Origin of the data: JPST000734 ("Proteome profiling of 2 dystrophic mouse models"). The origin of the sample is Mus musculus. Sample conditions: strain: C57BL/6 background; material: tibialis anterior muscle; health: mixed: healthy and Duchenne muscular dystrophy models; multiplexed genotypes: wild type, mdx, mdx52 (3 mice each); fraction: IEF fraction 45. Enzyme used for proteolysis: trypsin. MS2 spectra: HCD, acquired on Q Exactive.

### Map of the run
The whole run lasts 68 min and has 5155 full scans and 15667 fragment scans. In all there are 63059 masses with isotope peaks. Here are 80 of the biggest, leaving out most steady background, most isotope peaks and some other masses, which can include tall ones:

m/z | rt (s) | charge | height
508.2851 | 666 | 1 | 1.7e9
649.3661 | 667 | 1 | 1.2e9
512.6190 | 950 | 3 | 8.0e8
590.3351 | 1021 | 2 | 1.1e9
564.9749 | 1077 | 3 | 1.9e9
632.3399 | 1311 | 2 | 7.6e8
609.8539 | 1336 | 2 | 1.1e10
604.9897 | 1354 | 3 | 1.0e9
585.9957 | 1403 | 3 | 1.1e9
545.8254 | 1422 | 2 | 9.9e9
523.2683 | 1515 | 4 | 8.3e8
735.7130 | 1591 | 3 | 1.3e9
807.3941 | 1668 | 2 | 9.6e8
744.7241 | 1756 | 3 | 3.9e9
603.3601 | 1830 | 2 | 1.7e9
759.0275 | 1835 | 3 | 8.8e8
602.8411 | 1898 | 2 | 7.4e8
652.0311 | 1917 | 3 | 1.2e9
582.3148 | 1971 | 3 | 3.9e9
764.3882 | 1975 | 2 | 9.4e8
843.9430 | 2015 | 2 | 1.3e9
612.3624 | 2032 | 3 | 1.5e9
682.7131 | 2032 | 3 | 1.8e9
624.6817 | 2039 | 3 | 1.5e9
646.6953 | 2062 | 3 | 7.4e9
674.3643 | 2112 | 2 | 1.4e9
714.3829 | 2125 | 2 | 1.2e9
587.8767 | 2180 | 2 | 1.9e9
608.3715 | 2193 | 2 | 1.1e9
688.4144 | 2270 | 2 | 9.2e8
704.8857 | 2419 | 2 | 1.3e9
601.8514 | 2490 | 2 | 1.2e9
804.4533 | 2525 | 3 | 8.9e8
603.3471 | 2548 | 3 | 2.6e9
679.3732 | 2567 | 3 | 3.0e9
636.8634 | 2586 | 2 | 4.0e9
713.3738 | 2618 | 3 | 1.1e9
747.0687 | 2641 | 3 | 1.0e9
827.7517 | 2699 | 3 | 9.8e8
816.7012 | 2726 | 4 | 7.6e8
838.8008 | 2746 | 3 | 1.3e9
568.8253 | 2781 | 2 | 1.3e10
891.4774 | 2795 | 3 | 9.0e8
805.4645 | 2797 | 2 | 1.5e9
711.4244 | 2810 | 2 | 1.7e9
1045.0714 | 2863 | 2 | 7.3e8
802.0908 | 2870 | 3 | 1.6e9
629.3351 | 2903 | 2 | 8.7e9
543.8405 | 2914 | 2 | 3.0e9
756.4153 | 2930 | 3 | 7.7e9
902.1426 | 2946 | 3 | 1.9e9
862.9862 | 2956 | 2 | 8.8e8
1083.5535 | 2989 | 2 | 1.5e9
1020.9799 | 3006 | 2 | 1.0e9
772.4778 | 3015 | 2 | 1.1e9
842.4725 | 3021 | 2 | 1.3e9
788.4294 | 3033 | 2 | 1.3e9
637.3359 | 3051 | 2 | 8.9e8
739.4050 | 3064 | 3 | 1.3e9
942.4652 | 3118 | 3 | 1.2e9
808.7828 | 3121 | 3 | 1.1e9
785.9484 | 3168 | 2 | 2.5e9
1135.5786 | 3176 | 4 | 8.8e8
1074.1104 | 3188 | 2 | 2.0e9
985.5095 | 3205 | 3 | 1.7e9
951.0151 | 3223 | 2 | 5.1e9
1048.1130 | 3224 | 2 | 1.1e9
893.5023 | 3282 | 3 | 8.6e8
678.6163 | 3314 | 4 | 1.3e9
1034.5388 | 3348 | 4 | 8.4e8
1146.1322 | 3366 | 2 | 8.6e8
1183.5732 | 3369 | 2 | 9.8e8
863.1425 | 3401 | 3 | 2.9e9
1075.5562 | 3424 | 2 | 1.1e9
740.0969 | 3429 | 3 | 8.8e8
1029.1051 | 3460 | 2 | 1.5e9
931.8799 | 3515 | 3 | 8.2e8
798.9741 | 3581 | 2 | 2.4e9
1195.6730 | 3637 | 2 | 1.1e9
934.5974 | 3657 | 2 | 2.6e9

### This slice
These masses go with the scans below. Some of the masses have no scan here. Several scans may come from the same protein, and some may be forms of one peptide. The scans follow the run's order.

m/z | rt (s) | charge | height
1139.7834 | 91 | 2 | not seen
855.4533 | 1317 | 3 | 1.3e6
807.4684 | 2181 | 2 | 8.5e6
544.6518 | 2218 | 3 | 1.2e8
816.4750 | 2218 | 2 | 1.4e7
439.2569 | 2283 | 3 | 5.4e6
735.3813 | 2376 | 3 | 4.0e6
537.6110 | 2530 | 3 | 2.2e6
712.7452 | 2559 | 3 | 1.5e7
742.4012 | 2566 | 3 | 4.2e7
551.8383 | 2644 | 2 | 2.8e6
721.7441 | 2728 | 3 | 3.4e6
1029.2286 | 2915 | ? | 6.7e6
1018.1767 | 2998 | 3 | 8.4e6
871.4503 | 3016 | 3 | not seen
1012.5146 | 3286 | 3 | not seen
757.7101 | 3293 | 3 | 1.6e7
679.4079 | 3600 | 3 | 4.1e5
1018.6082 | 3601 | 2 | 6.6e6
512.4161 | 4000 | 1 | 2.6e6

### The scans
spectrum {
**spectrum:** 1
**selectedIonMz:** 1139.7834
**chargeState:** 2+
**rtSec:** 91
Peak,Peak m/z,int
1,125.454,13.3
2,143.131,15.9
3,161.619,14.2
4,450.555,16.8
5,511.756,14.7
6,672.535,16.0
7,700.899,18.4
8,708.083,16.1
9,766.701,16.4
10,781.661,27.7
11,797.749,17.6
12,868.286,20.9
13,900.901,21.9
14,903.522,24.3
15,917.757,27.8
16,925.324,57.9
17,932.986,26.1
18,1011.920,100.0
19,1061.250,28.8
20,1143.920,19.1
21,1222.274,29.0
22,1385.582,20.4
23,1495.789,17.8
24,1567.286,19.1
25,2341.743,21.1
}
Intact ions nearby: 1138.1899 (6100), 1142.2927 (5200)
Candidate: unassigned

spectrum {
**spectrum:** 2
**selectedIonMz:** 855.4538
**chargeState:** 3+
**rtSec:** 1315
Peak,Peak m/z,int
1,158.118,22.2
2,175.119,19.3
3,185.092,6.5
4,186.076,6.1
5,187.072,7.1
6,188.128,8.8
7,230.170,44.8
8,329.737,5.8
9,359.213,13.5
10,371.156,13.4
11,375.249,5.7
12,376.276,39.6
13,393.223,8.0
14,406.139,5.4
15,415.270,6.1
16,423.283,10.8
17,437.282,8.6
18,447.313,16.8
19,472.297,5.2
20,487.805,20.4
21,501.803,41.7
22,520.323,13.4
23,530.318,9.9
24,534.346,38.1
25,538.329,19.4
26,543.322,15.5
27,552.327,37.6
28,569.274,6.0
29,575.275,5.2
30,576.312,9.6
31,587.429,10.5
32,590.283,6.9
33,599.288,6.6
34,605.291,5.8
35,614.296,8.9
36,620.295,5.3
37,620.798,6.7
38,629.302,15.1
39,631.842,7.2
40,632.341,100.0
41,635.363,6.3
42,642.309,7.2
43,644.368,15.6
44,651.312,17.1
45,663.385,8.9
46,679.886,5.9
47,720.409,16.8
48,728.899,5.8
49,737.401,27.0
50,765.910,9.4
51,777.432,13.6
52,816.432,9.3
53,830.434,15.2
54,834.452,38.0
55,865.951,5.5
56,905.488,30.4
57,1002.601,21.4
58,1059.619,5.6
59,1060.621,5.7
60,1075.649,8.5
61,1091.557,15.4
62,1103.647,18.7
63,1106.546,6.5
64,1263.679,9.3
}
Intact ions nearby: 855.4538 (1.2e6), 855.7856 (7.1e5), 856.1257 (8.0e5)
Candidate: (+229.16)-K(+229.16)AGGTETPSAN(+0.98)GEAGGGESAK(+229.16) (prob. 99%)
What each peak is: 376.276 y1+ | 447.313 y2+ | 534.346 y3+ | 663.385 y4+ | 720.409 y5+ | 777.432 y6+ | 834.452 y7+ | 905.488 y8+ | 1091.557 y10+ | 587.429 b1+ | 329.737 b2++ | 437.282 b5++ | 1002.601 b6+ | 501.803 b6++ | 1103.647 b7+ | 552.327 b7++ | 644.368 b9++ | 679.886 b10++ | 737.401 b11++ | 765.910 b12++ | 830.434 b13++ | 865.951 b14++ | 543.322 b7-H2O++ | 635.363 b9-H2O++ | 1075.649 a7+ | 185.092 internal PS | 187.072 internal AN(+0.98) | 371.156 internal PSAN(+0.98) | 230.170 cleaved tag

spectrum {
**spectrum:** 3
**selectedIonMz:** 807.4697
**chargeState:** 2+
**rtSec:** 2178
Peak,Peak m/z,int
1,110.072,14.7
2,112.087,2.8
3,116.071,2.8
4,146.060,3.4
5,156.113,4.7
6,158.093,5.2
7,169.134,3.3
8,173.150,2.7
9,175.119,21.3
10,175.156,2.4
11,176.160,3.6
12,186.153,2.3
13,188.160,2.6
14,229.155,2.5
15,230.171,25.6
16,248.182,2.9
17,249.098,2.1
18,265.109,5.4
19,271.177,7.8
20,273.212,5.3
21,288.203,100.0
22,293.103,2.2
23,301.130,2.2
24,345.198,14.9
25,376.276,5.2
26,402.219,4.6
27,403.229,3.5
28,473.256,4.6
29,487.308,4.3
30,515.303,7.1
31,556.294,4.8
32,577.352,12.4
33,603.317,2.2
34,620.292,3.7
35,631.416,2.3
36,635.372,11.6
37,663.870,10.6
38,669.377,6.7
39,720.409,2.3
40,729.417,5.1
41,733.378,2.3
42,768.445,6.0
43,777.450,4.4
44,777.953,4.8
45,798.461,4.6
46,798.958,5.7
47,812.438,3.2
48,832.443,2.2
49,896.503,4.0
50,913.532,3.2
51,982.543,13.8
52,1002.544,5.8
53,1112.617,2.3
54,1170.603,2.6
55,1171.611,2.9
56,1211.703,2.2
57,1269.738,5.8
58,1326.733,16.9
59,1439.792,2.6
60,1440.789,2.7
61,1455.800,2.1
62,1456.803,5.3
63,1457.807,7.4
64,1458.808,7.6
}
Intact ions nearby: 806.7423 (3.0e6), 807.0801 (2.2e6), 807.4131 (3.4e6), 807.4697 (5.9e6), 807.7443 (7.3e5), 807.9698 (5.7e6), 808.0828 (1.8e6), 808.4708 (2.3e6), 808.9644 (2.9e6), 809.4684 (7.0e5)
Candidate: (+229.16)-DGIID(-18.01)K(+229.16)EDLR (prob. 75%) / (+229.16)-DGIIDK(+229.16)E(-18.01)DLR (prob. 10%)
Localization is not certain.
What each peak is for the first candidate: 175.119 y1+ | 288.203 y2+ | 403.229 y3+ | 1269.738 y9+ | 635.372 y9++ | 345.198 b1+ | 402.219 b2+ | 515.303 b3+ | 1211.703 b7+ | 1326.733 b8+ | 663.870 b8++ | 720.409 b9++ | 158.093 y1-NH3+ | 271.177 y2-NH3+ | 487.308 a3+ | 798.461 precursor-H2O++ | 798.958 precursor-NH3++ | 112.087 imm(R-NH3) | 230.171 cleaved tag

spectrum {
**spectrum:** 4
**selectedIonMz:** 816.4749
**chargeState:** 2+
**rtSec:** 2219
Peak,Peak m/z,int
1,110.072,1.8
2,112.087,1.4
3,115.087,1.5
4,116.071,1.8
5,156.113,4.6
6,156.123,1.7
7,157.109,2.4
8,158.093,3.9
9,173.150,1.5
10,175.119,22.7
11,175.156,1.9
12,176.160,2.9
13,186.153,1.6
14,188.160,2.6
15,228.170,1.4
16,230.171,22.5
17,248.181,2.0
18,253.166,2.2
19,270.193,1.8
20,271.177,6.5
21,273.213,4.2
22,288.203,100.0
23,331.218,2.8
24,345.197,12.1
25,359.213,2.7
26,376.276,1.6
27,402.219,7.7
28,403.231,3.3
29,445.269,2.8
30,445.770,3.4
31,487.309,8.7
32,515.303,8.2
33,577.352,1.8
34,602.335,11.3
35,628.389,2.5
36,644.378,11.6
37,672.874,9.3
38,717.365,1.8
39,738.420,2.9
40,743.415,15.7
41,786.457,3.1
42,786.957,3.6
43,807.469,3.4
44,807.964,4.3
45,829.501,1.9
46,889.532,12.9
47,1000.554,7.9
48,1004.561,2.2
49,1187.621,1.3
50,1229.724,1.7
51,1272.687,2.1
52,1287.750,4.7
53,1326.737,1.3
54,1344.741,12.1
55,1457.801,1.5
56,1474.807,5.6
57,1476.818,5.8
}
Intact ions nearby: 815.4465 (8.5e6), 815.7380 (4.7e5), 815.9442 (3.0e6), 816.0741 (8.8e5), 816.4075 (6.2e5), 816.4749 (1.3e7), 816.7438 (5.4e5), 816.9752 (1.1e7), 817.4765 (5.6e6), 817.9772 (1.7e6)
Candidate: (+229.16)-DGIIDK(+229.16)EDLR (prob. 99%)
What each peak is: 175.119 y1+ | 288.203 y2+ | 403.231 y3+ | 889.532 y5+ | 445.269 y5++ | 1004.561 y6+ | 1287.750 y9+ | 644.378 y9++ | 345.197 b1+ | 402.219 b2+ | 515.303 b3+ | 628.389 b4+ | 743.415 b5+ | 1229.724 b7+ | 1344.741 b8+ | 672.874 b8++ | 157.109 y1-H2O+ | 158.093 y1-NH3+ | 270.193 y2-H2O+ | 271.177 y2-NH3+ | 1326.737 b8-H2O+ | 487.309 a3+ | 807.469 precursor-H2O++ | 807.964 precursor-NH3++ | 602.335 internal DK(+229.16)E | 717.365 internal DK(+229.16)ED | 112.087 imm(R-NH3) | 230.171 cleaved tag

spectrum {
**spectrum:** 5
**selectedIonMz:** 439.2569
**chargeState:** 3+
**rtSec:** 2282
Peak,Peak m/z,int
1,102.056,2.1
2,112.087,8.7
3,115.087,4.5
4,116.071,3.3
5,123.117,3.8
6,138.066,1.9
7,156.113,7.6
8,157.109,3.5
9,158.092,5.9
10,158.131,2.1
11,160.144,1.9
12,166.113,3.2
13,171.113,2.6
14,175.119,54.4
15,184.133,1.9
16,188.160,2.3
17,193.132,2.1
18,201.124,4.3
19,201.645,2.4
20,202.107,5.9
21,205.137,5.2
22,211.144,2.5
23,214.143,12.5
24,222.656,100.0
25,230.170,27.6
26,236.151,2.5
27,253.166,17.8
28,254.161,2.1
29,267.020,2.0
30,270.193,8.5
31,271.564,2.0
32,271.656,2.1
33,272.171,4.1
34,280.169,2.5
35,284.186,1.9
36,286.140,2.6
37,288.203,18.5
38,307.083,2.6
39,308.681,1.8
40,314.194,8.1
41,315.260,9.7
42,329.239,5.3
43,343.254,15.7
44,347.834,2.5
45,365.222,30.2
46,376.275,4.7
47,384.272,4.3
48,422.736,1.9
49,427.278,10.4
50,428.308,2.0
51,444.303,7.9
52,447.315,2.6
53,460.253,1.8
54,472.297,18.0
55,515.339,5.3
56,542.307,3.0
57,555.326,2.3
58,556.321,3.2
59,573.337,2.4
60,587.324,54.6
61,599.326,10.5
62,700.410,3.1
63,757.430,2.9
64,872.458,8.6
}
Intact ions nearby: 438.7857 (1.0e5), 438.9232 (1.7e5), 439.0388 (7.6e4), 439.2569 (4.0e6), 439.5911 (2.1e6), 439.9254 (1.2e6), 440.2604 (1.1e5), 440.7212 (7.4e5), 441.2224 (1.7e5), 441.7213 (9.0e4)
Candidate: (+229.16)-LEDLGDLRR (prob. 99%)
What each peak is: 175.119 y1+ | 166.113 y2++ | 444.303 y3+ | 222.656 y3++ | 280.169 y4++ | 308.681 y5++ | 365.222 y6++ | 422.736 y7++ | 343.254 b1+ | 472.297 b2+ | 587.324 b3+ | 700.410 b4+ | 757.430 b5+ | 872.458 b6+ | 157.109 y1-H2O+ | 158.092 y1-NH3+ | 314.194 y2-NH3+ | 427.278 y3-NH3+ | 214.143 y3-NH3++ | 542.307 y4-NH3+ | 271.656 y4-NH3++ | 599.326 y5-NH3+ | 315.260 a1+ | 171.113 internal LG | 270.193 internal LR | 286.140 internal DLG | 102.056 imm(E) | 112.087 imm(R-NH3) | 230.170 cleaved tag

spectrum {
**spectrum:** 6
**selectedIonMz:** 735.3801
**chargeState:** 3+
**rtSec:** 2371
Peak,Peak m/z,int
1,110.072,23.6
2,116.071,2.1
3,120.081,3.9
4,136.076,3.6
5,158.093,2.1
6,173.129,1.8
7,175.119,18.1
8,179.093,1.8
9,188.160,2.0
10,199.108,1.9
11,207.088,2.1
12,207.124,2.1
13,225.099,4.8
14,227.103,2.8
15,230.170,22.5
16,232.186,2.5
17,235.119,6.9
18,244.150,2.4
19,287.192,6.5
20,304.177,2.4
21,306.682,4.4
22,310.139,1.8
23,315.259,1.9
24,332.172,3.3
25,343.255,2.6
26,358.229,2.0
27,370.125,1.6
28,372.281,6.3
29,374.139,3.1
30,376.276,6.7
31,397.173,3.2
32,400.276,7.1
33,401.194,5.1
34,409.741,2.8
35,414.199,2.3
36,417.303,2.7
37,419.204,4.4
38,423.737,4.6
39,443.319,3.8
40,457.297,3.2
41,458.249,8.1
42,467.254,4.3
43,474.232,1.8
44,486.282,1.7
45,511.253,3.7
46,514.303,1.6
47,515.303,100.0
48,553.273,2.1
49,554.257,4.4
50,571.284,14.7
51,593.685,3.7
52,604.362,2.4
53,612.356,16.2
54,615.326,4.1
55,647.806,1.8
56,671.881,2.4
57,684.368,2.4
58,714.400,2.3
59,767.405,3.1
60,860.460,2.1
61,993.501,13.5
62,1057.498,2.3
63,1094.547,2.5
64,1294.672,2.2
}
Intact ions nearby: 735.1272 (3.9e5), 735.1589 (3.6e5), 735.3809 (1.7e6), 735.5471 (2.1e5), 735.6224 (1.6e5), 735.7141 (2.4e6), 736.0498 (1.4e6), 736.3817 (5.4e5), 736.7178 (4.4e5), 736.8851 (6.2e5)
Candidate: (+229.16)-GIDPPHSLTPEM(+15.99)IPPSDR (prob. 99%)
What each peak is: 175.119 y1+ | 474.232 y4+ | 571.284 y5+ | 684.368 y6+ | 1057.498 y9+ | 287.192 b1+ | 400.276 b2+ | 515.303 b3+ | 612.356 b4+ | 423.737 b6++ | 467.254 b7++ | 158.093 y1-NH3+ | 553.273 y5-H2O+ | 554.257 y5-NH3+ | 767.405 y7-CH4SO+ | 993.501 y9-CH4SO+ | 1094.547 y10-CH4SO+ | 1294.672 y12-CH4SO+ | 458.249 b7-H2O++ | 372.281 a2+ | 199.108 internal TP | 207.088 internal HS-H2O | 207.124 internal PH-CO | 225.099 internal HS | 227.103 internal PE | 235.119 internal PH | 310.139 internal DPP | 332.172 internal PPH | 374.139 internal PEM(+15.99) | 397.173 internal PPSD | 419.204 internal PPHS | 110.072 imm(H) | 230.170 cleaved tag

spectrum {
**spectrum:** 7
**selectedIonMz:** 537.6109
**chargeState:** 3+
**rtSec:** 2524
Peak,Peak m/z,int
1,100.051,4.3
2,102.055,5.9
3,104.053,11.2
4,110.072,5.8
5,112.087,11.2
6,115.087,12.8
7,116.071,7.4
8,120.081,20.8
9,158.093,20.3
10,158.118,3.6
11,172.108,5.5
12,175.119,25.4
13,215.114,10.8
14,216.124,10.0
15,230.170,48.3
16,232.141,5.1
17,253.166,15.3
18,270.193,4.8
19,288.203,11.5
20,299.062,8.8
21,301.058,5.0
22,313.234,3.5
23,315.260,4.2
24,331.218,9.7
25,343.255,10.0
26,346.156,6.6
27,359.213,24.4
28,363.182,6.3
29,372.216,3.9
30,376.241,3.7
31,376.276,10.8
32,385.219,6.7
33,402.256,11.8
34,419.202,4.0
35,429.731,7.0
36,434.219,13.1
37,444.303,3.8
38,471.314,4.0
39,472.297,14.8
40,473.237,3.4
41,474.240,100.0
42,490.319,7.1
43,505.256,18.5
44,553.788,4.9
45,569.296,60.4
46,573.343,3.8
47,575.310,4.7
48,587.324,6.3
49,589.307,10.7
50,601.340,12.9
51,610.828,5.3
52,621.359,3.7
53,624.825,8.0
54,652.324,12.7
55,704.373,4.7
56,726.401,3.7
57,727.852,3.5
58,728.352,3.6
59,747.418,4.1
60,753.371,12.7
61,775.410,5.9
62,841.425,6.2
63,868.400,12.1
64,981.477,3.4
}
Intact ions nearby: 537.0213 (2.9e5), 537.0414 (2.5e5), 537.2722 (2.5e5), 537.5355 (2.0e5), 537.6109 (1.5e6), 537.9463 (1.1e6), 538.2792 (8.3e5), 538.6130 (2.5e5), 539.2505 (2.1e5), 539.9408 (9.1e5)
Candidate: (+229.16)-EDLRDTFAAMGR (prob. 99%)
What each peak is: 175.119 y1+ | 232.141 y2+ | 363.182 y3+ | 434.219 y4+ | 505.256 y5+ | 652.324 y6+ | 753.371 y7+ | 868.400 y8+ | 569.296 y10++ | 359.213 b1+ | 474.240 b2+ | 587.324 b3+ | 372.216 b4++ | 429.731 b5++ | 553.788 b7++ | 589.307 b8++ | 624.825 b9++ | 158.093 y1-NH3+ | 215.114 y2-NH3+ | 346.156 y3-NH3+ | 726.401 b4-NH3+ | 841.425 b5-NH3+ | 331.218 a1+ | 270.193 internal LR | 385.219 internal DLR | 102.055 imm(E) | 104.053 imm(M) | 112.087 imm(R-NH3) | 120.081 imm(F) | 230.170 cleaved tag

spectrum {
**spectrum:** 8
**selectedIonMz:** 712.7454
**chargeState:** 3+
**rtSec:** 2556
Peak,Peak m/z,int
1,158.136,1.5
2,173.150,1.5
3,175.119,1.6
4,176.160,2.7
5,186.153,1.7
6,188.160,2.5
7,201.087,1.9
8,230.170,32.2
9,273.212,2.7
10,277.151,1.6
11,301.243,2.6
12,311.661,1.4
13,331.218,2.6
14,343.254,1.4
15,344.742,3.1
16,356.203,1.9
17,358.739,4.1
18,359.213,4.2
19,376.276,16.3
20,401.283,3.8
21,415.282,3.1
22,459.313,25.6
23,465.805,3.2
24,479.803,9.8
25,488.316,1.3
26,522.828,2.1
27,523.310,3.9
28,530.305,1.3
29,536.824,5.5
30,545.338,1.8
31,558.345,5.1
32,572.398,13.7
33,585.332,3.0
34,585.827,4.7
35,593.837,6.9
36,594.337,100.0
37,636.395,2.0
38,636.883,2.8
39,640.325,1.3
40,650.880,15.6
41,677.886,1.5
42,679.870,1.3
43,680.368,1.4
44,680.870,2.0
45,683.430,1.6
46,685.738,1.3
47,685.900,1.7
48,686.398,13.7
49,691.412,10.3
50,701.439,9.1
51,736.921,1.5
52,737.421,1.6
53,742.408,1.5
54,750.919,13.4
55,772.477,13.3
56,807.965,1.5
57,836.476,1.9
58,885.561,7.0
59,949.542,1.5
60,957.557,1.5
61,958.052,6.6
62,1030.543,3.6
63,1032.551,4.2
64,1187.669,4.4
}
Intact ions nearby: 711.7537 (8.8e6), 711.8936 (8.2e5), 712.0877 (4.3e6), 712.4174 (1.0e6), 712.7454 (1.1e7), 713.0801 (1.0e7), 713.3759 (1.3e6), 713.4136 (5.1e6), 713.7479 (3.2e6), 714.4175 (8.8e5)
Candidate: (+229.16)-EK(+229.16)LENDIAEIM(+15.99)K(+229.16) (prob. 99%)
What each peak is: 376.276 y1+ | 523.310 y2+ | 636.395 y3+ | 836.476 y5+ | 359.213 b1+ | 358.739 b2++ | 415.282 b3++ | 479.803 b4++ | 536.824 b5++ | 1187.669 b6+ | 594.337 b6++ | 650.880 b7++ | 686.398 b8++ | 750.919 b9++ | 459.313 y2-CH4SO+ | 572.398 y3-CH4SO+ | 701.439 y4-CH4SO+ | 772.477 y5-CH4SO+ | 885.561 y6-CH4SO+ | 585.332 b6-H2O++ | 585.827 b6-NH3++ | 677.886 b8-NH3++ | 742.408 b9-NH3++ | 331.218 a1+ | 691.412 precursor-CH4SO+++ | 201.087 internal AE | 230.170 cleaved tag

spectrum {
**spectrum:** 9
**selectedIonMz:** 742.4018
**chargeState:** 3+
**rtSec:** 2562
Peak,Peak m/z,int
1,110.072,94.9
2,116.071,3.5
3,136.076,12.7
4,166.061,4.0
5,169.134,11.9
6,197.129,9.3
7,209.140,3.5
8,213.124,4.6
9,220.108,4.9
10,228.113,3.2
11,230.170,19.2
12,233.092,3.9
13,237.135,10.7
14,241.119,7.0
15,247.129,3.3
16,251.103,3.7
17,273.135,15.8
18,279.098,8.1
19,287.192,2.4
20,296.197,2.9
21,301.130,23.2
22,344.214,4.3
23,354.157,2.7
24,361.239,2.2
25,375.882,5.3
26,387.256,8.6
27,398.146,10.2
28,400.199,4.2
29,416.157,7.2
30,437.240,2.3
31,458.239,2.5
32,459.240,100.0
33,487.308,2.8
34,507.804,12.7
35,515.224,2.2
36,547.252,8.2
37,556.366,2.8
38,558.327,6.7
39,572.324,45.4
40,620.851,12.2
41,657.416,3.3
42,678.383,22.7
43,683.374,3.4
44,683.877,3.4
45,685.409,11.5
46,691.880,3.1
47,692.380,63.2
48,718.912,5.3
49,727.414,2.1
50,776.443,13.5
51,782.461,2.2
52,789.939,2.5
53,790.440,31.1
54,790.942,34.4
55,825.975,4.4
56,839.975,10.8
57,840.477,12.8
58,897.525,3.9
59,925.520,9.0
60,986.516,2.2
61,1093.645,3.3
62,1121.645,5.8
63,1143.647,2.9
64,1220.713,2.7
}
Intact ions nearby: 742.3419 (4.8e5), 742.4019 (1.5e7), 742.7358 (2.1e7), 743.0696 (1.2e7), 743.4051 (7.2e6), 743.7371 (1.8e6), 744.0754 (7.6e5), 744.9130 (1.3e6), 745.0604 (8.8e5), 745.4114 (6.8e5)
Candidate: (+229.16)-GGDPTK(+229.16)EPE(+14.02)PVVHYDI (prob. 90%)
What each peak is: 247.129 y2+ | 547.252 y4+ | 287.192 b1+ | 344.214 b2+ | 459.240 b3+ | 507.804 b6++ | 1143.647 b7+ | 572.324 b7++ | 620.851 b8++ | 692.380 b9++ | 790.440 b11++ | 839.975 b12++ | 683.374 b9-H2O++ | 169.134 internal PV-CO | 197.129 internal PV | 209.140 internal VH-CO | 213.124 internal PE(+14.02)-CO | 237.135 internal VH | 241.119 internal PE(+14.02) | 251.103 internal YD-CO | 273.135 internal HY-CO | 279.098 internal YD | 296.197 internal PVV | 301.130 internal HY | 400.199 internal VHY | 416.157 internal HYD | 437.240 internal PE(+14.02)PV | 487.308 internal K(+229.16)E | 515.224 internal VHYD | 556.366 internal PTK(+229.16) | 685.409 internal PTK(+229.16)E | 727.414 internal K(+229.16)EPE(+14.02) | 782.461 internal PTK(+229.16)EP | 925.520 internal PTK(+229.16)EPE(+14.02) | 110.072 imm(H) | 136.076 imm(Y) | 230.170 cleaved tag | 683.877 b9-H2O++ M+1 | 790.942 b11++ M+1 | 840.477 b12++ M+1

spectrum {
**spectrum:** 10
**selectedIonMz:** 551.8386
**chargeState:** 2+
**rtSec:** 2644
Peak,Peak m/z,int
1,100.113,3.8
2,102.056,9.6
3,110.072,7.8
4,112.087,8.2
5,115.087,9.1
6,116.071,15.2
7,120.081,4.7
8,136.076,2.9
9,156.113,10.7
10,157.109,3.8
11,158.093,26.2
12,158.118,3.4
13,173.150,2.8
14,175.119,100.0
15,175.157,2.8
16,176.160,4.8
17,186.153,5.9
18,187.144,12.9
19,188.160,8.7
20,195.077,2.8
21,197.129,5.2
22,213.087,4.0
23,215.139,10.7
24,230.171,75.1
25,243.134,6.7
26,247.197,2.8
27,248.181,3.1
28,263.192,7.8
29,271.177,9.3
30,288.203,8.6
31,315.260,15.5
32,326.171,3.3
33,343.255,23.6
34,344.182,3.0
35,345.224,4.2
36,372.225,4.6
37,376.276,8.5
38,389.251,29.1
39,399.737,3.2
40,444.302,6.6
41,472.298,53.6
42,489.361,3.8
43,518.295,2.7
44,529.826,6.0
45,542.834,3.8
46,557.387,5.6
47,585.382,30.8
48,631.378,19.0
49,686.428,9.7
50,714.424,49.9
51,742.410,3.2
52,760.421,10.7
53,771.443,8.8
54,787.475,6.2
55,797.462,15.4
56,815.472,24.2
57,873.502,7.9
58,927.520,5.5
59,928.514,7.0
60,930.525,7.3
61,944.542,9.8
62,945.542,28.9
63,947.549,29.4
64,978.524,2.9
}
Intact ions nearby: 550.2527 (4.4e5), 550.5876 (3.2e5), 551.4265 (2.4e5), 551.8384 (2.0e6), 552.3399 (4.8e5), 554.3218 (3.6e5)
Candidate: (+229.16)-LELETLR (prob. 99%)
What each peak is: 175.119 y1+ | 288.203 y2+ | 389.251 y3+ | 518.295 y4+ | 631.378 y5+ | 760.421 y6+ | 343.255 b1+ | 472.298 b2+ | 585.382 b3+ | 714.424 b4+ | 815.472 b5+ | 157.109 y1-H2O+ | 158.093 y1-NH3+ | 271.177 y2-NH3+ | 372.225 y3-NH3+ | 742.410 y6-H2O+ | 797.462 b5-H2O+ | 315.260 a1+ | 444.302 a2+ | 557.387 a3+ | 686.428 a4+ | 787.475 a5+ | 542.834 precursor-H2O++ | 187.144 internal TL-CO | 197.129 internal TL-H2O | 215.139 internal TL | 243.134 internal EL | 326.171 internal LET-H2O | 344.182 internal LET | 102.056 imm(E) | 112.087 imm(R-NH3) | 230.171 cleaved tag

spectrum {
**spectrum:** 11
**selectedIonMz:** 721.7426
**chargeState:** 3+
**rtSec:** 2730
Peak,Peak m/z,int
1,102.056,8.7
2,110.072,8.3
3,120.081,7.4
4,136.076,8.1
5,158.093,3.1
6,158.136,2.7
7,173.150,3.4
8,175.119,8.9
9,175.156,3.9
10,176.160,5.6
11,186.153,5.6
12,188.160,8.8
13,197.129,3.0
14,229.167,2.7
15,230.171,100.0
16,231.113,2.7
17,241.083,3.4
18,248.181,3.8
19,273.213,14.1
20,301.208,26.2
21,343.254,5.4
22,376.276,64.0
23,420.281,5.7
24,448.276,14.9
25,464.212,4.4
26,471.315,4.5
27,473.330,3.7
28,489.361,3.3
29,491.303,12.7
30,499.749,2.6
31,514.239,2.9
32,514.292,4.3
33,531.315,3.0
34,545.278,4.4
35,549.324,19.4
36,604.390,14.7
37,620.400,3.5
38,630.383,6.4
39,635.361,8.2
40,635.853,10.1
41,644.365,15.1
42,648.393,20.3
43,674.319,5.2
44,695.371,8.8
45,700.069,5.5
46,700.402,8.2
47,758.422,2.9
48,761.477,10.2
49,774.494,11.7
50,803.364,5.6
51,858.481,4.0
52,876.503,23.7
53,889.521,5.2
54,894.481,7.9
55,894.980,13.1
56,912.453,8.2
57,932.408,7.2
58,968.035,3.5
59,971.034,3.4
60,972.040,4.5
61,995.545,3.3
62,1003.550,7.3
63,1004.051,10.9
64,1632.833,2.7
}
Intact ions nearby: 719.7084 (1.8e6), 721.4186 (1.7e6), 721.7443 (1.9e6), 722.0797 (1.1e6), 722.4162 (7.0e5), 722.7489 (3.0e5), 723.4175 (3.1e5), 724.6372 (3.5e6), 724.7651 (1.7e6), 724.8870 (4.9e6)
Candidate: (+229.16)-AFTVIDQNRDGIIDK(+229.16) (prob. 99%)
What each peak is: 376.276 y1+ | 491.303 y2+ | 604.390 y3+ | 774.494 y5+ | 889.521 y6+ | 644.365 y9++ | 758.422 y11++ | 858.481 y13++ | 301.208 b1+ | 448.276 b2+ | 549.324 b3+ | 648.393 b4+ | 761.477 b5+ | 876.503 b6+ | 695.371 b10++ | 894.481 b14++ | 635.361 y9-H2O++ | 635.853 y9-NH3++ | 531.315 b3-H2O+ | 630.383 b4-H2O+ | 273.213 a1+ | 420.281 a2+ | 620.400 a4+ | 514.239 internal DQNR | 120.081 imm(F) | 230.171 cleaved tag | 894.980 b14++ M+1

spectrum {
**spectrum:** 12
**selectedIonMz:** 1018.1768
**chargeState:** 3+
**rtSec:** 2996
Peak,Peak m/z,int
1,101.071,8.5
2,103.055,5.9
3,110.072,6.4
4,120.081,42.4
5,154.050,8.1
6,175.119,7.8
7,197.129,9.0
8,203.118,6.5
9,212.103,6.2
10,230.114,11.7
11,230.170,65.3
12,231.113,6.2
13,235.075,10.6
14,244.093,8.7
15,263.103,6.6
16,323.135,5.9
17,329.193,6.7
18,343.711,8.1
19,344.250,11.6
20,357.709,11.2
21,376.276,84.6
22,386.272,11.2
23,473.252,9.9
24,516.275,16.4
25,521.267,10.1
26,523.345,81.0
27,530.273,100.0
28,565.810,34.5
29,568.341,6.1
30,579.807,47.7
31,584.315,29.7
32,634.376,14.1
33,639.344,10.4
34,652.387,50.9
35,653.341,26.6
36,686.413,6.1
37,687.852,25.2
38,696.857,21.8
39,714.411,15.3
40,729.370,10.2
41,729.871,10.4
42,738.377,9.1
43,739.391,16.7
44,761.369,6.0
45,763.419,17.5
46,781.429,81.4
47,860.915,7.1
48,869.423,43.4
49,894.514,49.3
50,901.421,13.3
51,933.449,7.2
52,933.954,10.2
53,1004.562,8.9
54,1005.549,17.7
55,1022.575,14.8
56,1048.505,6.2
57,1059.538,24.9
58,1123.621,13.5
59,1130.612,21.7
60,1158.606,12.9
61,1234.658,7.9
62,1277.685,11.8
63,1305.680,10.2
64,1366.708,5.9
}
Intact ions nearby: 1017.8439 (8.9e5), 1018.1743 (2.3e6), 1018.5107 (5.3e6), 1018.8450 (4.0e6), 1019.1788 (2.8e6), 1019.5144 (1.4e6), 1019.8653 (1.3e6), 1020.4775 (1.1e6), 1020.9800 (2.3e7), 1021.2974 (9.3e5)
Candidate: (+229.16)-RAGAEGSSNVFSM(+15.99)FDQTQIQ(+0.98)EFK(+229.16) (prob. 99%)
What each peak is: 376.276 y1+ | 523.345 y2+ | 652.387 y3+ | 781.429 y4+ | 894.514 y5+ | 1022.575 y6+ | 1123.621 y7+ | 1366.708 y9+ | 386.272 b1+ | 714.411 b5+ | 357.709 b5++ | 473.252 b8++ | 1059.538 b9+ | 530.273 b9++ | 1158.606 b10+ | 579.807 b10++ | 1305.680 b11+ | 653.341 b11++ | 696.857 b12++ | 901.421 b15++ | 634.376 y3-H2O+ | 763.419 y4-H2O+ | 1004.562 y6-H2O+ | 1005.549 y6-NH3+ | 1234.658 y8-NH3+ | 568.341 b4-NH3+ | 521.267 b9-H2O++ | 687.852 b12-H2O++ | 761.369 b13-H2O++ | 686.413 a5+ | 1130.612 a10+ | 1277.685 a11+ | 212.103 internal QT-H2O | 230.114 internal QT | 235.075 internal SM(+15.99) | 244.093 internal DQ | 263.103 internal FD | 101.071 imm(Q) | 120.081 imm(F) | 230.170 cleaved tag

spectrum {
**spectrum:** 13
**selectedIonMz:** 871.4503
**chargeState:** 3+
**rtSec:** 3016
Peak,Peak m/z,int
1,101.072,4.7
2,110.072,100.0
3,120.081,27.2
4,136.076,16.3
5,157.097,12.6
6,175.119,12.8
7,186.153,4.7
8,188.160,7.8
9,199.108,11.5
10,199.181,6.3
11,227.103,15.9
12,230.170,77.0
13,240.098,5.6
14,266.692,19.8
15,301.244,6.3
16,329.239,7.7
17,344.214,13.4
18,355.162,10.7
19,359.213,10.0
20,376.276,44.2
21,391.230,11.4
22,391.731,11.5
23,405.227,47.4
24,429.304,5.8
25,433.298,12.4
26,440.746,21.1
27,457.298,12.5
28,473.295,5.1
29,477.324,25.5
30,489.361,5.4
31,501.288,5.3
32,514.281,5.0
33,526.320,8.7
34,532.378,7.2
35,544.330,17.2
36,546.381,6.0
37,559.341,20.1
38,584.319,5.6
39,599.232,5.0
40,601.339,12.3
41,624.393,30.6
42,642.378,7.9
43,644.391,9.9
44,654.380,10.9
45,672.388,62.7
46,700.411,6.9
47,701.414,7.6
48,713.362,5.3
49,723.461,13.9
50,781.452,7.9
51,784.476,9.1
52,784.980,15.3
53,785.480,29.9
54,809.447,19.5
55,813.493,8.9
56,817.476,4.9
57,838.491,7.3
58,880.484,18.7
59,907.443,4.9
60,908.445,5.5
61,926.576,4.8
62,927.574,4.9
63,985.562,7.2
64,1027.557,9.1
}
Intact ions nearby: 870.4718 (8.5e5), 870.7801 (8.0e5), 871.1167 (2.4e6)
Candidate: (+229.16)-NLSQHAFPEQEDFDVFTK(+229.16) at M+2 (prob. 99%)
What each peak is: 376.276 y1+ | 477.324 y2+ | 624.393 y3+ | 723.461 y4+ | 838.491 y5+ | 985.562 y6+ | 344.214 b1+ | 457.298 b2+ | 544.330 b3+ | 672.388 b4+ | 809.447 b5+ | 405.227 b5++ | 880.484 b6+ | 440.746 b6++ | 1027.557 b7+ | 514.281 b7++ | 526.320 b3-H2O+ | 654.380 b4-H2O+ | 429.304 a2+ | 644.391 a4+ | 781.452 a5+ | 199.108 internal PE-CO | 227.103 internal PE | 355.162 internal PEQ | 599.232 internal PEQED | 101.072 imm(Q) | 110.072 imm(H) | 120.081 imm(F) | 230.170 cleaved tag

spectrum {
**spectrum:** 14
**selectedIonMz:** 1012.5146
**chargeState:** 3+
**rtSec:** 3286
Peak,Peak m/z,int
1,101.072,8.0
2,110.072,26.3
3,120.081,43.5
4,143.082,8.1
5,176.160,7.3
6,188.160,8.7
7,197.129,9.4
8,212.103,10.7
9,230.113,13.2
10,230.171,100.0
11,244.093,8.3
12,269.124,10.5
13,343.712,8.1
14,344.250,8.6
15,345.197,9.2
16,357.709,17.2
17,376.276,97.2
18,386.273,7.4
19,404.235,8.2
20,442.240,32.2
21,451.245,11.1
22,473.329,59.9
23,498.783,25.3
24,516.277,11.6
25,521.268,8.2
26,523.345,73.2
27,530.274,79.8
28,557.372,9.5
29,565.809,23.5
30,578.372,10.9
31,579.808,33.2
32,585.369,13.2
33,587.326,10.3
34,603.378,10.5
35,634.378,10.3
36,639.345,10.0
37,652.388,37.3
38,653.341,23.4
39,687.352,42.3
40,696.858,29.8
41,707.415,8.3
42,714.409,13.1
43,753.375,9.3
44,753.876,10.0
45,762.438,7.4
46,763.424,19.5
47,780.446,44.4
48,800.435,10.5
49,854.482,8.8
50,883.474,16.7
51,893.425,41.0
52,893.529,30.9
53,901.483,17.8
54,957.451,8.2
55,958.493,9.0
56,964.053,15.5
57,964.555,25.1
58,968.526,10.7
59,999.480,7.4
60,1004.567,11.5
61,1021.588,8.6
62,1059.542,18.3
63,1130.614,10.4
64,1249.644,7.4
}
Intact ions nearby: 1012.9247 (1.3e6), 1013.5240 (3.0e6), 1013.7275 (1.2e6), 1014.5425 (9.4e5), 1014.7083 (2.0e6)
Against scan 12, this peptide measures about 16.99 Da lighter. Recurring here: that scan's b9+, b9++, b10++, b11++, b12++, y1+, y2+ and y3+.
Candidate: (+229.16)-RAGAEGSSNVFSMFDQTQIQEFK(+229.16) (prob. 99%)
What each peak is: 376.276 y1+ | 523.345 y2+ | 652.388 y3+ | 780.446 y4+ | 893.529 y5+ | 1021.588 y6+ | 386.273 b1+ | 585.369 b4+ | 714.409 b5+ | 357.709 b5++ | 1059.542 b9+ | 530.274 b9++ | 579.808 b10++ | 653.341 b11++ | 696.858 b12++ | 893.425 b15++ | 957.451 b16++ | 634.378 y3-H2O+ | 762.438 y4-H2O+ | 763.424 y4-NH3+ | 1004.567 y6-NH3+ | 521.268 b9-H2O++ | 753.375 b13-H2O++ | 557.372 a4+ | 212.103 internal QT-H2O | 230.113 internal QT | 244.093 internal DQ | 101.072 imm(Q) | 120.081 imm(F) | 230.171 cleaved tag | 753.876 b13-H2O++ M+1

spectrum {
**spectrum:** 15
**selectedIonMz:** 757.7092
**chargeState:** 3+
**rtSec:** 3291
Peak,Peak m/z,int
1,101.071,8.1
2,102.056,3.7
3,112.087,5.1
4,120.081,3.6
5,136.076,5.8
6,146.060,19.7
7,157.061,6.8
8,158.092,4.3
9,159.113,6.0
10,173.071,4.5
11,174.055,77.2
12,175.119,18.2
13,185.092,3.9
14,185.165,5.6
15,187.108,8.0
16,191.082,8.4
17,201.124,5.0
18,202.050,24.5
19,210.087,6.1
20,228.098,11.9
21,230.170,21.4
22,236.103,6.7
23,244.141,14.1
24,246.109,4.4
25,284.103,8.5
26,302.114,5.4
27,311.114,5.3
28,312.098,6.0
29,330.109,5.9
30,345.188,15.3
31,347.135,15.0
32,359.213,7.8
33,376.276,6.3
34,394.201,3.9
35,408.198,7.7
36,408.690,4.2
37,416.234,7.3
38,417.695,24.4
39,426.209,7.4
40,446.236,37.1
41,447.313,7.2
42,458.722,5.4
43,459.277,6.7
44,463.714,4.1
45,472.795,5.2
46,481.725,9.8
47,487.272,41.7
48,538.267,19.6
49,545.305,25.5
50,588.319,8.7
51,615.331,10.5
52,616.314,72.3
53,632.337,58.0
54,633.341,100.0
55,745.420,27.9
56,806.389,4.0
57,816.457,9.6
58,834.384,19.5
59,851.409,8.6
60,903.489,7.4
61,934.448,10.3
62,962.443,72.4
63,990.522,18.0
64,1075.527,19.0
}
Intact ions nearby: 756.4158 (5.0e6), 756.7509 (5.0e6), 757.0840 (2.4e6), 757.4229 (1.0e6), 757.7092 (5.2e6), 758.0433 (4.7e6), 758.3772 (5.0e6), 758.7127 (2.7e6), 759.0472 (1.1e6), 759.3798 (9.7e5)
Candidate: unassigned

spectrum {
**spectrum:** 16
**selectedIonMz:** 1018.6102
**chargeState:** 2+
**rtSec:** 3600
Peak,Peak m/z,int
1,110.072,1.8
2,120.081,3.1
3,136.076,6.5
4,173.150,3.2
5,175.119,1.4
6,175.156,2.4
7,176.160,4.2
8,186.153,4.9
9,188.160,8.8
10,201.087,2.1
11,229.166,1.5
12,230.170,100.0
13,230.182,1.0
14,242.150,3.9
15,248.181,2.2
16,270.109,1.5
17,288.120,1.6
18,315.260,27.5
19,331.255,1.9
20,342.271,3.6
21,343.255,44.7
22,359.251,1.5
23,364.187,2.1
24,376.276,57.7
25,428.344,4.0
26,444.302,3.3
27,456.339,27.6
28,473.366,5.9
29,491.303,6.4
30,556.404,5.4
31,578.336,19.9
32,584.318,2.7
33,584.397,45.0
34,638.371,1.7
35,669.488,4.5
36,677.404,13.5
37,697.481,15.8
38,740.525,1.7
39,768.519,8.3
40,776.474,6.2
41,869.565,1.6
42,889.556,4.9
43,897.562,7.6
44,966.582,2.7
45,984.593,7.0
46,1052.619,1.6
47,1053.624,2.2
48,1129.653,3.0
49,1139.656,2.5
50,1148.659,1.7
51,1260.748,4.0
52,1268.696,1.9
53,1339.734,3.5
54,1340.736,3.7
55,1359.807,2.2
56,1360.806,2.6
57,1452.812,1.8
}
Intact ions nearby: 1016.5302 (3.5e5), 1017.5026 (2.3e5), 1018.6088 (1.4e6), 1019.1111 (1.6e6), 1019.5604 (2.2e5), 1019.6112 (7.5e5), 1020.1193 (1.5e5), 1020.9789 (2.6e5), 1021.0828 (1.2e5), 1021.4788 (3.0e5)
Candidate: (+229.16)-ILQIAESYLVVSDK(+229.16) (prob. 99%)
What each peak is: 376.276 y1+ | 491.303 y2+ | 578.336 y3+ | 677.404 y4+ | 776.474 y5+ | 889.556 y6+ | 1052.619 y7+ | 1139.656 y8+ | 1268.696 y9+ | 1339.734 y10+ | 1452.812 y11+ | 343.255 b1+ | 456.339 b2+ | 584.397 b3+ | 697.481 b4+ | 768.519 b5+ | 897.562 b6+ | 984.593 b7+ | 1260.748 b9+ | 1359.807 b10+ | 359.251 y1-NH3+ | 966.582 b7-H2O+ | 1129.653 b8-H2O+ | 315.260 a1+ | 428.344 a2+ | 556.404 a3+ | 669.488 a4+ | 740.525 a5+ | 869.565 a6+ | 201.087 internal AE | 242.150 internal LQ | 270.109 internal AES-H2O | 288.120 internal AES | 364.187 internal SYL | 136.076 imm(Y) | 230.170 cleaved tag | 1340.736 y10+ M+1 | 1360.806 b10+ M+1

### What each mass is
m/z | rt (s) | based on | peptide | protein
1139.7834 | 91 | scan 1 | unknown | -
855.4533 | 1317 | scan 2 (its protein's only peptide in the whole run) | (+229.16)-K(+229.16)AGGTETPSAN(+0.98)GEAGGGESAK(+229.16) | Dnajb12 (rests on one peptide)
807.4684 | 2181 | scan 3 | (+229.16)-DGIID(-18.01)K(+229.16)EDLR (site uncertain) | Myl11
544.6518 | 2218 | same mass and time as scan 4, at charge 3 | (+229.16)-DGIIDK(+229.16)EDLR | Myl11
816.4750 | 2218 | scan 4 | (+229.16)-DGIIDK(+229.16)EDLR | Myl11
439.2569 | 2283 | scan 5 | (+229.16)-LEDLGDLRR | Hook3
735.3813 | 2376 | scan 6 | (+229.16)-GIDPPHSLTPEM(+15.99)IPPSDR | Eps15
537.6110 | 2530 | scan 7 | (+229.16)-EDLRDTFAAMGR | Myl11
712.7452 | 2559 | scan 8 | (+229.16)-EK(+229.16)LENDIAEIM(+15.99)K(+229.16) | Clip1
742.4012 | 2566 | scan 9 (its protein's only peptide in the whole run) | (+229.16)-GGDPTK(+229.16)EPE(+14.02)PVVHYDI | Ndufb8 (rests on one peptide)
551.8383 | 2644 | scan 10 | (+229.16)-LELETLR | Clip1
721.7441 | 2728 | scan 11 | (+229.16)-AFTVIDQNRDGIIDK(+229.16) | Myl11
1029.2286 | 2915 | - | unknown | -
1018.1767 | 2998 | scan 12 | (+229.16)-RAGAEGSSNVFSM(+15.99)FDQTQIQ(+0.98)EFK(+229.16) | Myl11
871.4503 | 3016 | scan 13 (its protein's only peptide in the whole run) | (+229.16)-NLSQHAFPEQEDFDVFTK(+229.16) at M+2 | Bmp2k (rests on one peptide)
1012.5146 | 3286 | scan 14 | (+229.16)-RAGAEGSSNVFSMFDQTQIQEFK(+229.16) | Myl11
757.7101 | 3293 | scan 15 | unknown | -
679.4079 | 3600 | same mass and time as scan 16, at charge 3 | (+229.16)-ILQIAESYLVVSDK(+229.16) | Tbcd
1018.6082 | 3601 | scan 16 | (+229.16)-ILQIAESYLVVSDK(+229.16) | Tbcd
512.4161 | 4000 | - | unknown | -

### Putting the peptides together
- Scans 3, 4, 7, 11, 12 and 14: 4 peptides of Myosin regulatory light chain 11 (Myl11, P97457). These scans cover residues 9-31 and 33-59 of its 169 residues.
- Scans 8 and 10: 2 peptides of CAP-Gly domain-containing linker protein 1 (Clip1, Q922J3). These scans cover residues 741-747 and 877-888 of its 1391 residues.